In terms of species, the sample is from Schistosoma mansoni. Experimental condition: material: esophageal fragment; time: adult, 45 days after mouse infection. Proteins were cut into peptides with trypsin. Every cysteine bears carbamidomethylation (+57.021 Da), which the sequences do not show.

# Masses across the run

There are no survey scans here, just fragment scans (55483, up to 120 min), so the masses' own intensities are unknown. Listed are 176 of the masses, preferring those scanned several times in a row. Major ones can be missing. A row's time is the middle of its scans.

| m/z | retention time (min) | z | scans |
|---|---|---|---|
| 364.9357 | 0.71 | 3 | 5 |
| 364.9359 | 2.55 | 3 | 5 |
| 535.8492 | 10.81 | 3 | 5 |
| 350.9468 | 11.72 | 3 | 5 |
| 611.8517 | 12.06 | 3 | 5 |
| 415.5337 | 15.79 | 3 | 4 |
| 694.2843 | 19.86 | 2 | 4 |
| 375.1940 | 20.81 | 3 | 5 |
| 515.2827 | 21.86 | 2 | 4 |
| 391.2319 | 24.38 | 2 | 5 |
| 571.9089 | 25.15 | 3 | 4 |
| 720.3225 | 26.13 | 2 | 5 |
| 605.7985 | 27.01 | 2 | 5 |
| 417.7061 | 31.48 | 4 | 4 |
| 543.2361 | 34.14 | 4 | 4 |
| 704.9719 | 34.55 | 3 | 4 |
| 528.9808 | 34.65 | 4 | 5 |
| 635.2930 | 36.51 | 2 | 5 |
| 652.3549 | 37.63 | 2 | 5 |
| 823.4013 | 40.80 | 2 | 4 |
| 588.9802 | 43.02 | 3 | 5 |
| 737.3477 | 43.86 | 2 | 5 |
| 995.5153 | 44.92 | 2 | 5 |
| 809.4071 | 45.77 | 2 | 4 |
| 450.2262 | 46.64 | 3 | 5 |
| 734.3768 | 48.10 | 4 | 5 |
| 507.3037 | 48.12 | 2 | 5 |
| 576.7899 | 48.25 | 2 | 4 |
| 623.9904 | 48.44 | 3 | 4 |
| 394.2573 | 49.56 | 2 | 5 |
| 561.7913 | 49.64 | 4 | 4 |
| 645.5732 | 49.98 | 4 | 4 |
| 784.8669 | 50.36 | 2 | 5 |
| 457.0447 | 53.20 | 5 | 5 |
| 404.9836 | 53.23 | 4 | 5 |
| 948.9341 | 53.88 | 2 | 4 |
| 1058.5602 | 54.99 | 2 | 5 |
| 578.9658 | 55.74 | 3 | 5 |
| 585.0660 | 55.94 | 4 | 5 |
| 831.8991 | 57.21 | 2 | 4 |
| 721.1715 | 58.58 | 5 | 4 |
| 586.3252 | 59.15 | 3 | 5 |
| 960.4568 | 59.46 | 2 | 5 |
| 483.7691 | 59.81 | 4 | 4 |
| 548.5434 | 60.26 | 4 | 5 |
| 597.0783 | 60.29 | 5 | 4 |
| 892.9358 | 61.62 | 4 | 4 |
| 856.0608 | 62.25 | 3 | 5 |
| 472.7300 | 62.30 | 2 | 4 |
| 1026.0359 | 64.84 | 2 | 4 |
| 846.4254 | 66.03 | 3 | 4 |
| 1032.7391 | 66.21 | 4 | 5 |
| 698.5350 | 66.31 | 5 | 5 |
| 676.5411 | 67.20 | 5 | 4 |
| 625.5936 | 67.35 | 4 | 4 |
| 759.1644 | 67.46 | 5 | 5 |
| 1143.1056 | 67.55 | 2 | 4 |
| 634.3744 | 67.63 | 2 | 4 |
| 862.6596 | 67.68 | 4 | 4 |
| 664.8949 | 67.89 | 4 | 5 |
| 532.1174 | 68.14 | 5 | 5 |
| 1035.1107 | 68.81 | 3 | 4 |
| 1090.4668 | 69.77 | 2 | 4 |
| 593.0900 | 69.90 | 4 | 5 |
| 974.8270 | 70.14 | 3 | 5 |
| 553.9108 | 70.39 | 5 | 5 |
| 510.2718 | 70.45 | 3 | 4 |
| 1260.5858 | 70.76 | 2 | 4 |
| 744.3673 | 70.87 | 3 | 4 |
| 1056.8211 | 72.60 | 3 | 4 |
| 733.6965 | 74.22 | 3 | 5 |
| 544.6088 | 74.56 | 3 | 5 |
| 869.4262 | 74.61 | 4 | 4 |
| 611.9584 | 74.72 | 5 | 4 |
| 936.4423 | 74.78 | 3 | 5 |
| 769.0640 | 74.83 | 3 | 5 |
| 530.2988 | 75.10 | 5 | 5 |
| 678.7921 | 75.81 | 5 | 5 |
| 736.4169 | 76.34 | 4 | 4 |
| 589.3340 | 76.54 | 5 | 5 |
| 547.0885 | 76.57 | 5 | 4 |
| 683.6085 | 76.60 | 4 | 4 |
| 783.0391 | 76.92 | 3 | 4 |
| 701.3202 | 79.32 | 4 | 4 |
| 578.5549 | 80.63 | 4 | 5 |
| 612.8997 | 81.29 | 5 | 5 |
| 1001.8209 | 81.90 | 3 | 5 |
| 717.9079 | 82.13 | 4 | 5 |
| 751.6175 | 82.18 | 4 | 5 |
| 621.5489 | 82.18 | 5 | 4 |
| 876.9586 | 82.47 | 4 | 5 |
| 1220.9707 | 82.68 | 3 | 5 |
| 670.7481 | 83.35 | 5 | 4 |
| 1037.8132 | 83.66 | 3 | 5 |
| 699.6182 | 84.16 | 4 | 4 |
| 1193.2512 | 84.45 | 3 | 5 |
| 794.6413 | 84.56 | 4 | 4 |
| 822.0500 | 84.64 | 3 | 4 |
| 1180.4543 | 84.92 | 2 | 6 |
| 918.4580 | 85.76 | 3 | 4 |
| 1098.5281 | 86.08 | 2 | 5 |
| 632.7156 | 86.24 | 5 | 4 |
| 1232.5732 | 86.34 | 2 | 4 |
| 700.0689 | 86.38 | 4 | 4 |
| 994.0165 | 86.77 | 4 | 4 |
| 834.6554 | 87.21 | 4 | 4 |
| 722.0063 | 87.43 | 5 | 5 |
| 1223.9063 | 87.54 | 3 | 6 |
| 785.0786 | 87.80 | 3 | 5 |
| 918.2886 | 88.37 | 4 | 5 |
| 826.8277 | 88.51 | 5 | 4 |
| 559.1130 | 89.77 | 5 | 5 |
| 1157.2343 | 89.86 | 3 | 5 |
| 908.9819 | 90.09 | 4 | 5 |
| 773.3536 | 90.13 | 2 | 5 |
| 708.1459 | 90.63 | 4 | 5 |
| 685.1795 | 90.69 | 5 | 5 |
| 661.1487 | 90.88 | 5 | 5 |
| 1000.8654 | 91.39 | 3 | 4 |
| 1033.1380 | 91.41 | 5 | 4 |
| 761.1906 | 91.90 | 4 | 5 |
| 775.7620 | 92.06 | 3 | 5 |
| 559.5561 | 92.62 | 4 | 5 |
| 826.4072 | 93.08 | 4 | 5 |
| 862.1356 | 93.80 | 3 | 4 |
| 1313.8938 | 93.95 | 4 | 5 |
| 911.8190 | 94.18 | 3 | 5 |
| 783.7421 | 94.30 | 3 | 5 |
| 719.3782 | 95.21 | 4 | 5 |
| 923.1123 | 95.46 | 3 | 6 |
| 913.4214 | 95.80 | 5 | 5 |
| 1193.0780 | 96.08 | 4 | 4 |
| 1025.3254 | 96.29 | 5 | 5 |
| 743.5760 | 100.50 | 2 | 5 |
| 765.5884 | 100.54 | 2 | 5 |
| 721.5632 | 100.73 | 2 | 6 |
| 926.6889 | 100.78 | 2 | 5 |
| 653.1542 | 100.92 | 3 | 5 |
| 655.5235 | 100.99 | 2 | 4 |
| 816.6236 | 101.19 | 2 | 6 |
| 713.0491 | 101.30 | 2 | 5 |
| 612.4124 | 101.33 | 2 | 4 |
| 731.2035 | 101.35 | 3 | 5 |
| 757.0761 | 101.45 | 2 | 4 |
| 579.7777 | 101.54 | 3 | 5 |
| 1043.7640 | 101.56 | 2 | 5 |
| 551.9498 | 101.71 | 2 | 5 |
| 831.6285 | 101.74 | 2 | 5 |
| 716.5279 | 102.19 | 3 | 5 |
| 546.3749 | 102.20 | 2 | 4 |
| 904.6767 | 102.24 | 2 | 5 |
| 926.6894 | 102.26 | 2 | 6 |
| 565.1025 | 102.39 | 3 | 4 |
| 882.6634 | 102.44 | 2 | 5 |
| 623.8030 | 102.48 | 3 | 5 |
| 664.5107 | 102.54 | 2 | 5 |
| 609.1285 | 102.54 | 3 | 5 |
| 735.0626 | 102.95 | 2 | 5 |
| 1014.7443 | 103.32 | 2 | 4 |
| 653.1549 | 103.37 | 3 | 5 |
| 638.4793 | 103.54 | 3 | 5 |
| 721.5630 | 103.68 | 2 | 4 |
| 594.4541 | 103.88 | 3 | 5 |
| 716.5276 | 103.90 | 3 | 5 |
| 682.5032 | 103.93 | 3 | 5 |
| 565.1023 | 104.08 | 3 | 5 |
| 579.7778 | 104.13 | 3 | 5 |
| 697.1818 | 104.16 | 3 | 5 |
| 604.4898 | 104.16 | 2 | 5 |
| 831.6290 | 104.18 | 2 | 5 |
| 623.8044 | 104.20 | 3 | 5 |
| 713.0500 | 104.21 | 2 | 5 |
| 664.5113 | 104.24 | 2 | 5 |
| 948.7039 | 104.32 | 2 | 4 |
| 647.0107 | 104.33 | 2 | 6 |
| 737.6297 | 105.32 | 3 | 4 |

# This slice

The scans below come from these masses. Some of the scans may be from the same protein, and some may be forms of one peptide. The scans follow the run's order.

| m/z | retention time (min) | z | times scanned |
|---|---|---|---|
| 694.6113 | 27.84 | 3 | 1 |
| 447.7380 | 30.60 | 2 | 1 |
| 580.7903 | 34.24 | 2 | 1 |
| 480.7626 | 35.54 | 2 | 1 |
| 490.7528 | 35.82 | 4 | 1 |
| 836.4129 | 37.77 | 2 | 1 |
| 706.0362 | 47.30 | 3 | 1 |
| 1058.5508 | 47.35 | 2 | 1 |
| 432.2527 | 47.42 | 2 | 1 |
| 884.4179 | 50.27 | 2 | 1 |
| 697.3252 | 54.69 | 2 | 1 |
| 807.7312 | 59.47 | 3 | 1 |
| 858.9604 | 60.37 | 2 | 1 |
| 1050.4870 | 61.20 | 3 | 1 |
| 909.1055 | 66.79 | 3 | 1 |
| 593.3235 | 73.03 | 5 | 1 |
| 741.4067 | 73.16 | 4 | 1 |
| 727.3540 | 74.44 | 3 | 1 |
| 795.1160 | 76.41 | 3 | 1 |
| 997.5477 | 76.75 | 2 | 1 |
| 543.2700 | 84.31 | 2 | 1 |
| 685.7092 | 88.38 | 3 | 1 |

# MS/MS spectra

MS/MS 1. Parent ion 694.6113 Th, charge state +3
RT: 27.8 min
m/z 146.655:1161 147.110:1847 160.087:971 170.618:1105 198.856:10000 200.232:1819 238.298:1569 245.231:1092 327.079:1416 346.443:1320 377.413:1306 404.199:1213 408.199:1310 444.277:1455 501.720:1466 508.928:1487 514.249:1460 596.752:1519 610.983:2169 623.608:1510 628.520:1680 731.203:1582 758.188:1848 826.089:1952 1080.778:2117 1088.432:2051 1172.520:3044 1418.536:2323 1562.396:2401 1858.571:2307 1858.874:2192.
Peptide call: no peptide assigned

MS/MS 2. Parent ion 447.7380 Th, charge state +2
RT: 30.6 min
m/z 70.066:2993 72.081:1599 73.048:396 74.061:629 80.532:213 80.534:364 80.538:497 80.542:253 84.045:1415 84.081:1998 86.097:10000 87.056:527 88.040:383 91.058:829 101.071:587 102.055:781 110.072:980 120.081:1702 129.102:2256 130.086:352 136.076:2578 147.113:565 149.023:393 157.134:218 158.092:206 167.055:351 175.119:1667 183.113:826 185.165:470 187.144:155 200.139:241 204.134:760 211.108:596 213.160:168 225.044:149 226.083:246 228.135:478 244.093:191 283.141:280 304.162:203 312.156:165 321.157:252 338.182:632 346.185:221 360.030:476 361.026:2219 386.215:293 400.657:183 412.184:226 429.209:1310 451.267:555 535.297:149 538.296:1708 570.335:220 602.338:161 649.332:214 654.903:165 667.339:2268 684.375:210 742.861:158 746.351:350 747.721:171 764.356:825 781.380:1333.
Peptide call: LNESLYR
Match confidence: almost certain
Ions assigned: 84.045 (imm. E-H2O), 86.097 (imm. L/I), 87.056 (imm. N), 102.055 (imm. E), 136.076 (imm. Y), 158.092 (y1-NH3), 175.119 (y1), 200.139 (a2), 211.108 (b2-NH3), 226.083 (int NE-H2O), 228.135 (b2), 244.093 (int NE), 321.157 (y2-NH3), 338.182 (y2), 451.267 (y3), 538.296 (y4), 649.332 (y5-H2O), 667.339 (y5), 764.356 (y6-NH3), 781.380 (y6)

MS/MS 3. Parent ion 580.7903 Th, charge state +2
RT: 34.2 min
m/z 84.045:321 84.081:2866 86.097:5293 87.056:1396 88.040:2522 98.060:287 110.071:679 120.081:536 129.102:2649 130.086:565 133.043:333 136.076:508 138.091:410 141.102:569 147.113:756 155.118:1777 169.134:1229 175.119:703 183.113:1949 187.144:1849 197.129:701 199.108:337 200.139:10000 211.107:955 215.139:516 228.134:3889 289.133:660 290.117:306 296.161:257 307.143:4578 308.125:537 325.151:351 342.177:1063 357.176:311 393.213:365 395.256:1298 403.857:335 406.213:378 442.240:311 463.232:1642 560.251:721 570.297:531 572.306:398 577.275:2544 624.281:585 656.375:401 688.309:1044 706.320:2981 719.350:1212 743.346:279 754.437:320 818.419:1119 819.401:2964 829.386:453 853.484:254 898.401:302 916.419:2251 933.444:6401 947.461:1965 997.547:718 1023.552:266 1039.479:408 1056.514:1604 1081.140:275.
Peptide call: NLNLENGVCK
Match confidence: almost certain
Ions assigned: 84.045 (imm. E-H2O), 84.081 (imm. K-NH3), 86.097 (imm. L/I), 87.056 (a1), 129.102 (y1-H2O), 130.086 (y1-NH3), 133.043 (imm. C(cam)), 147.113 (y1), 200.139 (a2), 211.107 (b2-NH3), 228.134 (b2), 289.133 (y2-H2O), 290.117 (y2-NH3), 307.143 (y2), 325.151 (b3-NH3), 342.177 (b3), 357.176 (int NLE), 406.213 (y3), 463.232 (y4), 560.251 (y5-NH3), 577.275 (y5), 688.309 (y6-H2O), 706.320 (y6), 819.401 (y7), 916.419 (y8-NH3), 933.444 (y8)

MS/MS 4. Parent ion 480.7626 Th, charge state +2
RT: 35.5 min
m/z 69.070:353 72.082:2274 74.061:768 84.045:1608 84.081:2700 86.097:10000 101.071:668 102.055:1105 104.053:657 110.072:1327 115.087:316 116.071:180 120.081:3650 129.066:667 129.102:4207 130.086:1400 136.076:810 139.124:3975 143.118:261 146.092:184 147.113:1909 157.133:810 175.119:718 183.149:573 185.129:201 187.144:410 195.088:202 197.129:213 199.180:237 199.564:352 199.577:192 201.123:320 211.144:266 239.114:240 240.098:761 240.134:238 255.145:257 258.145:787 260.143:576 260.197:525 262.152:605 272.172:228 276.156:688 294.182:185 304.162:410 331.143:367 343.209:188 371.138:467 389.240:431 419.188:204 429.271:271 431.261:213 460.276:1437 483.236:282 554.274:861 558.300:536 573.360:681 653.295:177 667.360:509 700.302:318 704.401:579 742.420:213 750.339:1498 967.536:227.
Peptide call: QQMLALEK
Match confidence: almost certain
Ions assigned: 84.045 (imm. E-H2O), 84.081 (imm. K-NH3), 86.097 (imm. L/I), 101.071 (a1), 102.055 (imm. E), 104.053 (imm. M), 129.102 (y1-H2O), 130.086 (y1-NH3), 147.113 (y1), 239.114 (b2-H2O), 240.098 (b2-NH3), 258.145 (y2-H2O), 276.156 (y2), 371.138 (b3-NH3), 389.240 (y3), 460.276 (y4), 483.236 (b4-H2O), 554.274 (b5-H2O), 573.360 (y5), 667.360 (b6-H2O), 704.401 (y6)

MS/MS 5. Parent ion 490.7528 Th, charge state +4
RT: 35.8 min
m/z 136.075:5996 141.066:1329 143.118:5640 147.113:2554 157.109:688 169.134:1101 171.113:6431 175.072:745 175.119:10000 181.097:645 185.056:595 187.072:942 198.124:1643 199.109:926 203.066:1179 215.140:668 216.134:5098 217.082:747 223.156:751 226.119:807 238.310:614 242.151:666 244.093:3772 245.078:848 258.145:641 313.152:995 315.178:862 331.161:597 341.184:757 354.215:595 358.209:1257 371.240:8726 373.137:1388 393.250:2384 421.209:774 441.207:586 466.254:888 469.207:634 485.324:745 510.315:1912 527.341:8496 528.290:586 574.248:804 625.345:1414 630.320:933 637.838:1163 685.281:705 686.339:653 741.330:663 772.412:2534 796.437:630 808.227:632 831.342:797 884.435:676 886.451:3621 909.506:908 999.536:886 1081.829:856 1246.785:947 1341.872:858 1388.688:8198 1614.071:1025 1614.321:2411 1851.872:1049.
Peptide call: LGADSKDEQLNFDRPVR
Match confidence: highly likely
Ions assigned: 143.118 (a2), 157.109 (y1-H2O), 171.113 (b2), 175.072 (int DS-CO), 175.119 (y1), 185.056 (int DS-H2O), 187.072 (int AD), 198.124 (int SK-H2O), 203.066 (int DS), 216.134 (int SK), 217.082 (int DE-CO), 242.151 (b3), 244.093 (int GAD), 245.078 (int DE), 313.152 (int DSK-H2O), 331.161 (int DSK), 354.215 (y3-NH3), 371.240 (y3), 373.137 (int DEQ), 510.315 (y4-NH3), 527.341 (y4), 625.345 (y5-NH3), 686.339 (y11-NH3 2+), 772.412 (y6-NH3), 884.435 (b16-H2O 2+), 886.451 (y7-NH3), 999.536 (y8-NH3), 1388.688 (y11)

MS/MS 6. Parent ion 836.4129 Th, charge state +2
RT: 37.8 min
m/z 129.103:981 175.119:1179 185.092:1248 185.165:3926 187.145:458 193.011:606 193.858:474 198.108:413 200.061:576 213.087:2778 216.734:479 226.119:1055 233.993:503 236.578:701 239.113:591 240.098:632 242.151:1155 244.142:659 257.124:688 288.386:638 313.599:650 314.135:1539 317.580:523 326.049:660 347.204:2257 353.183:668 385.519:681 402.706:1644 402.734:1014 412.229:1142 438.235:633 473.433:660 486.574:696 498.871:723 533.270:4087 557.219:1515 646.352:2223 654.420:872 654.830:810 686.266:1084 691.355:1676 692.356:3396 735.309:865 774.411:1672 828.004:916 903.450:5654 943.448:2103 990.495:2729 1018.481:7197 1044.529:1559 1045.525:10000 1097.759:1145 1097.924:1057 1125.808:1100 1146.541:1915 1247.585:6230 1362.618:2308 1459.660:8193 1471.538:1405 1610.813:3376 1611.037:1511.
Peptide call: VIPDTQDEQLGEATR
Match confidence: almost certain
Ions assigned: 175.119 (y1), 185.092 (int PD-CO), 185.165 (a2), 213.087 (int PD), 242.151 (int QL), 314.135 (int PDT), 347.204 (y3), 533.270 (y5), 557.219 (int PDTQD), 646.352 (y6), 686.266 (int PDTQDE), 774.411 (y7), 903.450 (y8), 1018.481 (y9), 1146.541 (y10), 1247.585 (y11), 1362.618 (y12), 1459.660 (y13)

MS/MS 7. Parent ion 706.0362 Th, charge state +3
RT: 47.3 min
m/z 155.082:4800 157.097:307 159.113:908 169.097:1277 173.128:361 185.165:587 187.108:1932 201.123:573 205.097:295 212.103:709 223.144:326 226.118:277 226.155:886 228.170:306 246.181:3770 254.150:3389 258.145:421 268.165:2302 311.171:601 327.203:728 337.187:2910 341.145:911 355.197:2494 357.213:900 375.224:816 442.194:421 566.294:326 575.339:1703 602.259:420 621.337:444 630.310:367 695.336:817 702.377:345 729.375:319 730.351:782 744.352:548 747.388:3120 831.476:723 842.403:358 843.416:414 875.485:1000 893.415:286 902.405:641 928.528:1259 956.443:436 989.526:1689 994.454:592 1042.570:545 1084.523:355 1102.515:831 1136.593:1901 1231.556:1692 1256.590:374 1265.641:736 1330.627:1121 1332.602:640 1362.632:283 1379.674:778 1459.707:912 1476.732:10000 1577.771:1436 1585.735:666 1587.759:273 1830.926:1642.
Peptide call: VSVPGVTPNEFNKGDSIEVK
Match confidence: almost certain
Ions assigned: 155.082 (int PG), 157.097 (int GV), 159.113 (a2), 169.097 (b2-H2O), 173.128 (int VT-CO), 187.108 (b2), 201.123 (int VT), 212.103 (int PN), 228.170 (y2-H2O), 246.181 (y2), 254.150 (int VPG), 258.145 (int GVT), 268.165 (b3-H2O), 341.145 (int PNE), 355.197 (int PGVT), 357.213 (y3-H2O), 375.224 (y3), 442.194 (int TPNE), 566.294 (int PGVTPN), 575.339 (y5), 602.259 (int PNEFN), 729.375 (y7-H2O), 730.351 (int PNEFNK), 747.388 (y7), 875.485 (y8), 989.526 (y9), 1136.593 (y10), 1265.641 (y11), 1379.674 (y12), 1459.707 (y13-NH3), 1476.732 (y13), 1577.771 (y14), 1830.926 (y17)

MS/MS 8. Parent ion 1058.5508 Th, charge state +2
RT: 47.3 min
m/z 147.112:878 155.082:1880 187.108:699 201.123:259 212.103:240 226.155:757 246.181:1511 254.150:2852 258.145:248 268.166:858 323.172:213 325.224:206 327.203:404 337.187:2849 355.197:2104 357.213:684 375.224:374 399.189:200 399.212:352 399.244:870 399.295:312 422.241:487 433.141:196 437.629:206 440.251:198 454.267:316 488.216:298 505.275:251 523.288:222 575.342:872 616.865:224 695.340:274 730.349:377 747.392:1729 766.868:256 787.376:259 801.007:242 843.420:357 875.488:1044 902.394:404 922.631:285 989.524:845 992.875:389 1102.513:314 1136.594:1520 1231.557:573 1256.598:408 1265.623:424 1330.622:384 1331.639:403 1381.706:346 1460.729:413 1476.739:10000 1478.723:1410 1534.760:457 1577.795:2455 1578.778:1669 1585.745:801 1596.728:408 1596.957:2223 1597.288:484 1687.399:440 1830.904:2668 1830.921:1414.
The same neutral mass as scan 7, in a different charge state and at about the same time. The peaks in common include scan 7's y7, y8, y9, y10, y11, y13, y14 and y17.
Peptide call: VSVPGVTPNEFNKGDSIEVK
Match confidence: almost certain
Ions assigned: 147.112 (y1), 155.082 (int PG), 187.108 (b2), 201.123 (int VT), 212.103 (int PN), 246.181 (y2), 254.150 (int VPG), 258.145 (int GVT), 268.166 (b3-H2O), 355.197 (int PGVT), 357.213 (y3-H2O), 375.224 (y3), 422.241 (b5-H2O), 440.251 (b5), 488.216 (int PNEF), 575.342 (y5), 730.349 (y7-NH3), 747.392 (y7), 875.488 (y8), 989.524 (y9), 1136.594 (y10), 1265.623 (y11), 1476.739 (y13), 1577.795 (y14), 1830.921 (y17)

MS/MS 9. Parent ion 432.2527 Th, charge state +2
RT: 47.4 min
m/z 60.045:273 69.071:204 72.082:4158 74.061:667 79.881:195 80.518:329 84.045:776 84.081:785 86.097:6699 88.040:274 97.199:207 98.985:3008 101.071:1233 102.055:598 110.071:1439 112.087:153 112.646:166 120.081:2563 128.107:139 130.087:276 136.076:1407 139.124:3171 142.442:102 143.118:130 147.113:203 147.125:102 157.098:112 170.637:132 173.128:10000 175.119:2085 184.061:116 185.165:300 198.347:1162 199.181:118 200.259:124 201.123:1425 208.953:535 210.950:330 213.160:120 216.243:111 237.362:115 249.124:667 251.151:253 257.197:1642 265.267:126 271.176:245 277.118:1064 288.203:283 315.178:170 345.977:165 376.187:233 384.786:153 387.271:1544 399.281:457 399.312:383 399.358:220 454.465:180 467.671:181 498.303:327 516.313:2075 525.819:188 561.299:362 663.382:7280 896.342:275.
Peptide call: TVFEVLR
Match confidence: almost certain
Ions assigned: 72.082 (imm. V), 74.061 (a1), 84.045 (imm. E-H2O), 86.097 (imm. L/I), 102.055 (imm. E), 112.087 (imm. R-NH3), 120.081 (imm. F), 173.128 (a2), 175.119 (y1), 185.165 (int VL-CO), 201.123 (b2), 213.160 (int VL), 249.124 (int FE-CO), 271.176 (y2-NH3), 277.118 (int FE), 288.203 (y2), 376.187 (int VFE), 387.271 (y3), 498.303 (y4-H2O), 516.313 (y4), 663.382 (y5)

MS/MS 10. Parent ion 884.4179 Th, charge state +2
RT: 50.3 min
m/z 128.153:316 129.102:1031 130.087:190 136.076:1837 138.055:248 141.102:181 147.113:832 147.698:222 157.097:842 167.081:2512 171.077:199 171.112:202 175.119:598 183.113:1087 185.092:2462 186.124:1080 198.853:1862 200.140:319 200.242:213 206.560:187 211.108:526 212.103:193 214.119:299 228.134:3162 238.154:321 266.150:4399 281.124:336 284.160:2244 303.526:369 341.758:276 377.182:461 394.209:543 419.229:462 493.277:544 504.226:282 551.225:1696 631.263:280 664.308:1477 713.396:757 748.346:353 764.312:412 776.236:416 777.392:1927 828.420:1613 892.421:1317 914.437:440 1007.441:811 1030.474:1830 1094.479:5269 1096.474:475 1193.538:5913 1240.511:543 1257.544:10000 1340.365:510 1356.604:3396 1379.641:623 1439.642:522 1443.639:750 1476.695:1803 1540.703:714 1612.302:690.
Peptide call: LNPSVYSDDIINRDM[Oxidation]
Match confidence: almost certain
Ions assigned: 136.076 (imm. Y), 157.097 (int PS-CO), 167.081 (int PS-H2O), 185.092 (int PS), 200.140 (a2), 211.108 (b2-NH3), 212.103 (int NP), 228.134 (b2), 266.150 (int PSV-H2O), 284.160 (int PSV), 394.209 (b4-H2O), 493.277 (b5-H2O), 504.226 (y8 2+), 551.225 (y4), 664.308 (y5), 713.396 (y6-CH4SO), 777.392 (y6), 828.420 (y7-CH4SO), 892.421 (y7), 1007.441 (y8), 1030.474 (y9-CH4SO), 1094.479 (y9), 1193.538 (y10-CH4SO), 1240.511 (y10-NH3), 1257.544 (y10), 1356.604 (y11), 1379.641 (y12-CH4SO), 1443.639 (y12), 1476.695 (y13-CH4SO), 1540.703 (y13)

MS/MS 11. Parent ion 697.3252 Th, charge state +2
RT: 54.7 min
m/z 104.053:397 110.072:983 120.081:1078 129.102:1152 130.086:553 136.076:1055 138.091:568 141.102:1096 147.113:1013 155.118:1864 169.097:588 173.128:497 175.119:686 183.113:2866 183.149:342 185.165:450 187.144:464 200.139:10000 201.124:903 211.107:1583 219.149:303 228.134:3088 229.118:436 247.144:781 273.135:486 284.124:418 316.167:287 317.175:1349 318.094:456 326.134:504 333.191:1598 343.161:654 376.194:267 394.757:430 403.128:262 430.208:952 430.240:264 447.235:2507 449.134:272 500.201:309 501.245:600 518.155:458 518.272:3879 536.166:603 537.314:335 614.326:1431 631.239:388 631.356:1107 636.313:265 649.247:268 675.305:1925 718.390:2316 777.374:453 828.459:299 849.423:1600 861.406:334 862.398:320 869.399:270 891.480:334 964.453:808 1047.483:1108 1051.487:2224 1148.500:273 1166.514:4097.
Peptide call: NLDSDMSIANWK
Match confidence: almost certain
Ions assigned: 104.053 (imm. M), 129.102 (y1-H2O), 130.086 (y1-NH3), 147.113 (y1), 173.128 (int SI-CO), 183.113 (int SI-H2O), 200.139 (a2), 201.124 (int SI), 211.107 (b2-NH3), 228.134 (b2), 229.118 (int LD), 316.167 (y2-NH3), 318.094 (int DSD), 326.134 (b3-NH3), 333.191 (y2), 343.161 (b3), 430.208 (y3-NH3), 447.235 (y3), 449.134 (int DSDM), 501.245 (y4-NH3), 518.272 (y4), 614.326 (y5-NH3), 631.356 (y5), 718.390 (y6), 849.423 (y7), 964.453 (y8), 1051.487 (y9), 1148.500 (y10-H2O), 1166.514 (y10)

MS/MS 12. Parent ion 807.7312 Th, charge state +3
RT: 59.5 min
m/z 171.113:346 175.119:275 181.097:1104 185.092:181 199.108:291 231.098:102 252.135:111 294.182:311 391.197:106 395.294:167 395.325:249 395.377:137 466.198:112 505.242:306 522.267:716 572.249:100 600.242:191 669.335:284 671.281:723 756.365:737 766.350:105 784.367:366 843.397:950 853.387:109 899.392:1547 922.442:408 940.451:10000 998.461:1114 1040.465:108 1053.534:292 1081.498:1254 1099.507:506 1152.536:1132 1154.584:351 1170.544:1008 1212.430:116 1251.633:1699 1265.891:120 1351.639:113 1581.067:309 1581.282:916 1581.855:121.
Peptide call: TETMHALDVTAPTLPSSFPSYR
Match confidence: almost certain
Ions assigned: 171.113 (int PT-CO), 175.119 (y1), 181.097 (int PT-H2O), 185.092 (int PS), 199.108 (int PT), 231.098 (b2), 505.242 (y4-NH3), 522.267 (y4), 572.249 (a5), 600.242 (b5), 669.335 (y5), 671.281 (b6), 756.365 (y6), 766.350 (b7-H2O), 784.367 (b7), 843.397 (y7), 899.392 (b8), 922.442 (y8-H2O), 940.451 (y8), 998.461 (b9), 1053.534 (y9), 1081.498 (b10-H2O), 1099.507 (b10), 1152.536 (b11-H2O), 1154.584 (y10), 1170.544 (b11), 1251.633 (y11)

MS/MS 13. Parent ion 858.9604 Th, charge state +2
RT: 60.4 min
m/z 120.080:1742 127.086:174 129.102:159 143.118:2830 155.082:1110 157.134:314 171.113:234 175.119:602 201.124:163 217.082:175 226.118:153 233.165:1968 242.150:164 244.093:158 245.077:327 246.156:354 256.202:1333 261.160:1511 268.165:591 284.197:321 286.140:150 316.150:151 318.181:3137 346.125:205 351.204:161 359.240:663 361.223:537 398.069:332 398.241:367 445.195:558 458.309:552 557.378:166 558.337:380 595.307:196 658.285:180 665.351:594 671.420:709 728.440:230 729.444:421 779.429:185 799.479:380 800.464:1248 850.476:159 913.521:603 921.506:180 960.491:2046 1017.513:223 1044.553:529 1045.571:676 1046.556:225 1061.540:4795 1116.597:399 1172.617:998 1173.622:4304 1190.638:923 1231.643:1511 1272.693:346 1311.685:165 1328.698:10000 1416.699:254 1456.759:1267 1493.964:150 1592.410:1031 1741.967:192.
Peptide call: FLGAPGLTCENVVLAR
Match confidence: almost certain
Ions assigned: 120.080 (imm. F), 127.086 (int PG-CO), 143.118 (int LG-CO), 155.082 (int PG), 171.113 (int LG), 175.119 (y1), 226.118 (int GAP), 233.165 (a2), 242.150 (int LGA), 244.093 (int EN), 246.156 (y2), 261.160 (b2), 268.165 (int PGL), 284.197 (int VLA), 318.181 (b3), 359.240 (y3), 458.309 (y4), 557.378 (y5), 658.285 (int PGLTCE), 671.420 (y6), 800.464 (y7), 960.491 (y8), 1061.540 (y9), 1231.643 (y11), 1328.698 (y12), 1456.759 (y14)
Apparently also in the isolation window: VTDEVGAMNAAVAQALR, charge 2, m/z 858.44; its peaks: 201.124 (b2), 316.150 (b3), 445.195 (b4), 558.337 (y5), 728.440 (y7), 799.479 (y8), 913.521 (y9), 1172.617 (y12)

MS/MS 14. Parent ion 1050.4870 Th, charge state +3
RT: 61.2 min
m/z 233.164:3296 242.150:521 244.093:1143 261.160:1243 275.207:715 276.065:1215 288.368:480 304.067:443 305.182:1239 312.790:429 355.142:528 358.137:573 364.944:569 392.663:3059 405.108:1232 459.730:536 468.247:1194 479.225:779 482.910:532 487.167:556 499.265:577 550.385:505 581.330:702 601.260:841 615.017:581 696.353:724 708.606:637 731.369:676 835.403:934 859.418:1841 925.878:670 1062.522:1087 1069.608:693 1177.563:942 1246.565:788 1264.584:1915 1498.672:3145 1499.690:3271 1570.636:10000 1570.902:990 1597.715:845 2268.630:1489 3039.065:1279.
Peptide call: FLDQNIGSFAENTDVSFSDVQGCDEVKK
Match confidence: highly likely
Ions assigned: 233.164 (a2), 261.160 (b2), 275.207 (y2), 358.137 (int DQN), 405.108 (int CDE), 601.260 (b5-NH3), 731.369 (b6), 835.403 (y7), 1062.522 (y9), 1177.563 (y10), 1246.565 (y11-H2O), 1264.584 (y11), 1498.672 (y13)

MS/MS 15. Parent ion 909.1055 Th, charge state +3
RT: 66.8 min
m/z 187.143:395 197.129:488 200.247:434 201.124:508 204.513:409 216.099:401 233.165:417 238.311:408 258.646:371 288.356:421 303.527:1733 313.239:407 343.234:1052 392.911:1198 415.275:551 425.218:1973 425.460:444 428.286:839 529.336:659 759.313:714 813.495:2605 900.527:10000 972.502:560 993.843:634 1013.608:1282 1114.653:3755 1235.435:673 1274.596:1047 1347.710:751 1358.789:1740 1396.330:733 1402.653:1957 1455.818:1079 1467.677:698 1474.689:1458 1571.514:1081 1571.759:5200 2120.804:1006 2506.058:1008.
Peptide call: M[Oxidation]AENTACSEVCPPFTISGANAVLLR as its M+1 isotope
Match confidence: more likely than not
Also possible: MAENTACSEVCP[Oxidation]PFTISGANAVLLR as its M+1 isotope, less likely
Same sequence; the site is what is uncertain.
Ions assigned, taking the likeliest candidate: 201.124 (int IS), 216.099 (int NT), 813.495 (y8), 900.527 (y9), 1013.608 (y10), 1114.653 (y11), 1358.789 (y13), 1455.818 (y14)

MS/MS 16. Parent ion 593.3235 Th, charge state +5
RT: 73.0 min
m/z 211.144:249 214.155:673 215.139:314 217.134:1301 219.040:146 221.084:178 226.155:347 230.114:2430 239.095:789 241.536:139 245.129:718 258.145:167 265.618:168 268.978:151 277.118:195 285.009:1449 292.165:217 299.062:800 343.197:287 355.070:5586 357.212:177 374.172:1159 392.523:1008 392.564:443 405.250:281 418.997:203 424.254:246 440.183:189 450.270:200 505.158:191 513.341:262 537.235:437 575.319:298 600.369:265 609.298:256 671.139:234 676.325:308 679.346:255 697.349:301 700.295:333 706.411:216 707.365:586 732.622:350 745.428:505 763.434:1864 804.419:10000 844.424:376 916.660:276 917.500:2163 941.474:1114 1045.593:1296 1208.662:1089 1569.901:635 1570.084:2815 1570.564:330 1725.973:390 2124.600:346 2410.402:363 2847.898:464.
Peptide call: AVKLTSYLTQLPFEYYKLPFCRPK
Match confidence: highly likely
Ions assigned: 226.155 (y2-H2O), 343.197 (int LTQ), 374.172 (int PFE), 405.250 (int YKL), 440.183 (int FEY), 513.341 (b5), 537.235 (int PFEY), 600.369 (b6), 700.295 (int PFEYY), 707.365 (y5), 745.428 (b7-H2O), 763.434 (b7), 804.419 (y6), 917.500 (y7), 1045.593 (y8), 1208.662 (y9)

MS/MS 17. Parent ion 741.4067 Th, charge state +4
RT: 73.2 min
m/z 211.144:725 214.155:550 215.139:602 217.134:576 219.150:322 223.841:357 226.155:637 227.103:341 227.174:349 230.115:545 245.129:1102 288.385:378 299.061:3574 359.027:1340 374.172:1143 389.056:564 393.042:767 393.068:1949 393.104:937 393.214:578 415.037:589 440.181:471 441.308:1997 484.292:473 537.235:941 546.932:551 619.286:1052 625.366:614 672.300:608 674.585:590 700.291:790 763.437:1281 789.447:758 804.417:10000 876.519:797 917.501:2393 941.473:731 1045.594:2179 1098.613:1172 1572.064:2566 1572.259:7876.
Same neutral mass as scan 16, at another charge and at about the same time. Shared peaks include scan 16's b7, y6, y7 and y8.
Peptide call: AVKLTSYLTQLPFEYYKLPFCRPK
Match confidence: about even
Ions assigned: 226.155 (y2-H2O), 374.172 (int PFE), 440.181 (int FEY), 537.235 (int PFEY), 763.437 (b7), 804.417 (y6), 876.519 (b8), 917.501 (y7), 1045.594 (y8)

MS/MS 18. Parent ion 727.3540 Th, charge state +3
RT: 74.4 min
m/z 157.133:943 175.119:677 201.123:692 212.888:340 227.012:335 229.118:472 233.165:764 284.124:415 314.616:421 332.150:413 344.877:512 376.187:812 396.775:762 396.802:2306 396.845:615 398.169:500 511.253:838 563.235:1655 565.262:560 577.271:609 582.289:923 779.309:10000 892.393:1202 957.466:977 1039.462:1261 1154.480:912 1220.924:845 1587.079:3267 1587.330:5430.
Peptide call: LAPDANIAFIDFISENNCR
Match confidence: highly likely
Ions assigned: 157.133 (a2), 175.119 (y1), 201.123 (int IS), 229.118 (int ID), 284.124 (int APD), 376.187 (int FID), 398.169 (int PDAN), 511.253 (int PDANI), 563.235 (y4), 565.262 (b6-NH3), 582.289 (b6), 779.309 (y6), 892.393 (y7), 1039.462 (y8), 1154.480 (y9)

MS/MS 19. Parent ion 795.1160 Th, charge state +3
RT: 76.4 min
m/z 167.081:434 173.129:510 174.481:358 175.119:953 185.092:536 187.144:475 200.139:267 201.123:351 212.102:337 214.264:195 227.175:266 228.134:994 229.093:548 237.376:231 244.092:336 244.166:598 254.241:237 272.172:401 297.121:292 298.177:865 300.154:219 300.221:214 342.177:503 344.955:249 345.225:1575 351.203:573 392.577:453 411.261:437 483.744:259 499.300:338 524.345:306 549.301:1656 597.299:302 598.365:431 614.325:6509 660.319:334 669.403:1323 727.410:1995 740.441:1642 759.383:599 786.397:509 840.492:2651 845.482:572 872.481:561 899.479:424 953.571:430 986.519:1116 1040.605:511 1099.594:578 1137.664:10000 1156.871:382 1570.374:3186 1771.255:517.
Peptide call: TVKDSEVLNLFPSILIPGDAVR
Match confidence: almost certain
Ions assigned: 167.081 (int PS-H2O), 173.129 (a2), 175.119 (y1), 185.092 (int PS), 200.139 (int LN-CO), 201.123 (b2), 227.175 (int IL), 228.134 (int LN), 244.092 (int GDA), 298.177 (int PSI), 345.225 (y3), 411.261 (int PSIL), 524.345 (int PSILI), 597.299 (y6-NH3), 614.325 (y6), 660.319 (b6), 727.410 (y7), 759.383 (b7), 840.492 (y8), 872.481 (b8), 953.571 (y9), 986.519 (b9), 1040.605 (y10), 1099.594 (b10), 1137.664 (y11)

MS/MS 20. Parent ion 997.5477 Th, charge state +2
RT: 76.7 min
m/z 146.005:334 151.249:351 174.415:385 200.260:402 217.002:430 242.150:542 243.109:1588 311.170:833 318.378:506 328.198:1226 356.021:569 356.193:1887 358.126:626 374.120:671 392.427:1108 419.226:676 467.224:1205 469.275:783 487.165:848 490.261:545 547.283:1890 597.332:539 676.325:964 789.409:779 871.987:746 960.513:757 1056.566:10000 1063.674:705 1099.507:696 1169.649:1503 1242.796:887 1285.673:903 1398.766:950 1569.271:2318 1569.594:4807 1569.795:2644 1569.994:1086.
Peptide call: GANIQLLDLPGIIEGASQGK
Match confidence: almost certain
Ions assigned: 242.150 (int IQ), 243.109 (b3), 328.198 (a4), 356.193 (b4), 419.226 (y4), 467.224 (b5-NH3), 469.275 (int NIQL), 490.261 (y5), 547.283 (y6), 597.332 (b6), 676.325 (y7), 789.409 (y8), 1056.566 (y11), 1169.649 (y12)

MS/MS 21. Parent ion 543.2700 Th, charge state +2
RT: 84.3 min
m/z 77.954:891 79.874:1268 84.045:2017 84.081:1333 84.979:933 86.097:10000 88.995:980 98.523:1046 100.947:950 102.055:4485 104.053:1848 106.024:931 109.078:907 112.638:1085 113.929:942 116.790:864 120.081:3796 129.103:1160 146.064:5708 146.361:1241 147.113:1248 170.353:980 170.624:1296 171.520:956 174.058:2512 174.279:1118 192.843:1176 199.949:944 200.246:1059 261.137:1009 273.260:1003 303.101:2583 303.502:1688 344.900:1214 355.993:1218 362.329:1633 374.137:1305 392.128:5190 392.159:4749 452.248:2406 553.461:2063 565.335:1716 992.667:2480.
Peptide call: [Acetyl]-MEAFLTGFK
Match confidence: almost certain
Ions assigned: 84.045 (imm. E-H2O), 84.081 (imm. K-NH3), 86.097 (imm. L/I), 102.055 (imm. E), 104.053 (imm. M), 120.081 (imm. F), 129.103 (y1-H2O), 146.064 (a1), 147.113 (y1), 174.058 (b1), 303.101 (b2), 374.137 (b3), 452.248 (y4), 565.335 (y5)

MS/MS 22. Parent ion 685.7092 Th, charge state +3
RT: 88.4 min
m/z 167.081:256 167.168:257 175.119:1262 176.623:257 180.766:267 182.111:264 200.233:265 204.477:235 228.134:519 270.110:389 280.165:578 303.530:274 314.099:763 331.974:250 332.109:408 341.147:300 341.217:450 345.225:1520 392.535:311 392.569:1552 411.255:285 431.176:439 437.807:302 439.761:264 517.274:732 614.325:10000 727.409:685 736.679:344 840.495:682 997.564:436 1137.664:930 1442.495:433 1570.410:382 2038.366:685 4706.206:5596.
Against scan 19, this peptide measures about 328.22 Da lighter. Recurring here: scan 19's y1, y3, y6, y7, y8 and y11.
Peptide call: DSEVLNLFPSILIPGDAVR
Match confidence: almost certain
Ions assigned: 175.119 (y1), 228.134 (int LN), 270.110 (int PGD), 314.099 (b3-H2O), 332.109 (b3), 341.147 (int PGDA), 341.217 (int LNL), 345.225 (y3), 431.176 (b4), 517.274 (y5), 614.325 (y6), 727.409 (y7), 840.495 (y8), 1137.664 (y11)

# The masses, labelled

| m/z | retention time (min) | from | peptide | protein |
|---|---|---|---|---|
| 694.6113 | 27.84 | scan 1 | unknown | - |
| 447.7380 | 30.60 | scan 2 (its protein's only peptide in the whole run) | LNESLYR | Rna-binding protein musashi-related (A0A3Q0KQU9) (rests on one peptide) |
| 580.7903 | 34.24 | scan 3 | NLNLENGVCK | Transmembrane 9 superfamily member (A0A5K4F0B1) |
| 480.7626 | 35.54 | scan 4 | QQMLALEK | Neural proliferation differentiation and control protein (A0A5K4FBA6) |
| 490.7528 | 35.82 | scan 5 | LGADSKDEQLNFDRPVR | Rna-binding protein 12 (Sh3/ww domain anchor protein in the nucleus) (Swan), putative (G4LZ44) |
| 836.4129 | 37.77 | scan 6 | VIPDTQDEQLGEATR | ATP-dependent zinc metalloprotease YME1 homolog (P46508) |
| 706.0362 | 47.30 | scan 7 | VSVPGVTPNEFNKGDSIEVK | Transmembrane 9 superfamily member (A0A5K4F0B1) |
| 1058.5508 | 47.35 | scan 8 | VSVPGVTPNEFNKGDSIEVK | Transmembrane 9 superfamily member (A0A5K4F0B1) |
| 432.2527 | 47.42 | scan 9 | TVFEVLR | Rna-binding protein 12 (Sh3/ww domain anchor protein in the nucleus) (Swan), putative (G4LZ44) |
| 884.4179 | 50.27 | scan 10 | LNPSVYSDDIINRDM[Oxidation] | Neural proliferation differentiation and control protein (A0A5K4FBA6) |
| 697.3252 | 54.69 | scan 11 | NLDSDMSIANWK | Transmembrane 9 superfamily member (A0A5K4F0B1) |
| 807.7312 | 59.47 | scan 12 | TETMHALDVTAPTLPSSFPSYR | Rna-binding protein 12 (Sh3/ww domain anchor protein in the nucleus) (Swan), putative (G4LZ44) |
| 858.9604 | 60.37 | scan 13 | FLGAPGLTCENVVLAR | Rna-binding protein 12 (Sh3/ww domain anchor protein in the nucleus) (Swan), putative (G4LZ44) |
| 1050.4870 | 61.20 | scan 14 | FLDQNIGSFAENTDVSFSDVQGCDEVKK | ATP-dependent zinc metalloprotease YME1 homolog (P46508) |
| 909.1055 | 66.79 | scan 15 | M[Oxidation]AENTACSEVCPPFTISGANAVLLR as its M+1 isotope (site uncertain) | Transmembrane 9 superfamily member (A0A5K4F0B1) |
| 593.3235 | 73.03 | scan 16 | AVKLTSYLTQLPFEYYKLPFCRPK | Transmembrane 9 superfamily member (A0A5K4F0B1) |
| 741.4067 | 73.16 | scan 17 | AVKLTSYLTQLPFEYYKLPFCRPK (uncertain) | Transmembrane 9 superfamily member (A0A5K4F0B1), if the peptide is right |
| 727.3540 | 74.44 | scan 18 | LAPDANIAFIDFISENNCR | Rna-binding protein 12 (Sh3/ww domain anchor protein in the nucleus) (Swan), putative (G4LZ44) |
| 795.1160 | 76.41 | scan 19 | TVKDSEVLNLFPSILIPGDAVR | Rna-binding protein 12 (Sh3/ww domain anchor protein in the nucleus) (Swan), putative (G4LZ44) |
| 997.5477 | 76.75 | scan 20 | GANIQLLDLPGIIEGASQGK | Putative developmentally regulated GTP-binding protein 2 (Drg 2) (G4VRN5) |
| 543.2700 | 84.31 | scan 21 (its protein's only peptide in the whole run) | [Acetyl]-MEAFLTGFK | Replication factor C / DNA polymerase III gamma-tau subunit, putative (G4LY44) (rests on one peptide) |
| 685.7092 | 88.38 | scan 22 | DSEVLNLFPSILIPGDAVR | Rna-binding protein 12 (Sh3/ww domain anchor protein in the nucleus) (Swan), putative (G4LZ44) |

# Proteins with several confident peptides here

- Scans 3, 7, 8, 11, 15 and 16: 5 peptides of Transmembrane 9 superfamily member (A0A5K4F0B1). These scans cover residues 19-62, 90-114 and 196-217 of its 633 residues. Scan 17 may belong here too.
- Scans 4 and 10: 2 peptides of Neural proliferation differentiation and control protein (A0A5K4FBA6). These scans cover residues 98-112 and 212-219 of its 351 residues.
- Scans 5, 9, 12, 13, 18, 19 and 22: 7 peptides of Rna-binding protein 12 (Sh3/ww domain anchor protein in the nucleus) (Swan), putative (G4LZ44). These scans cover residues 108-129, 415-421, 534-549, 656-696 and 730-746 of its 923 residues.
- Scans 6 and 14: 2 peptides of ATP-dependent zinc metalloprotease YME1 homolog (P46508). These scans cover residues 149-176 and 528-542 of its 662 residues.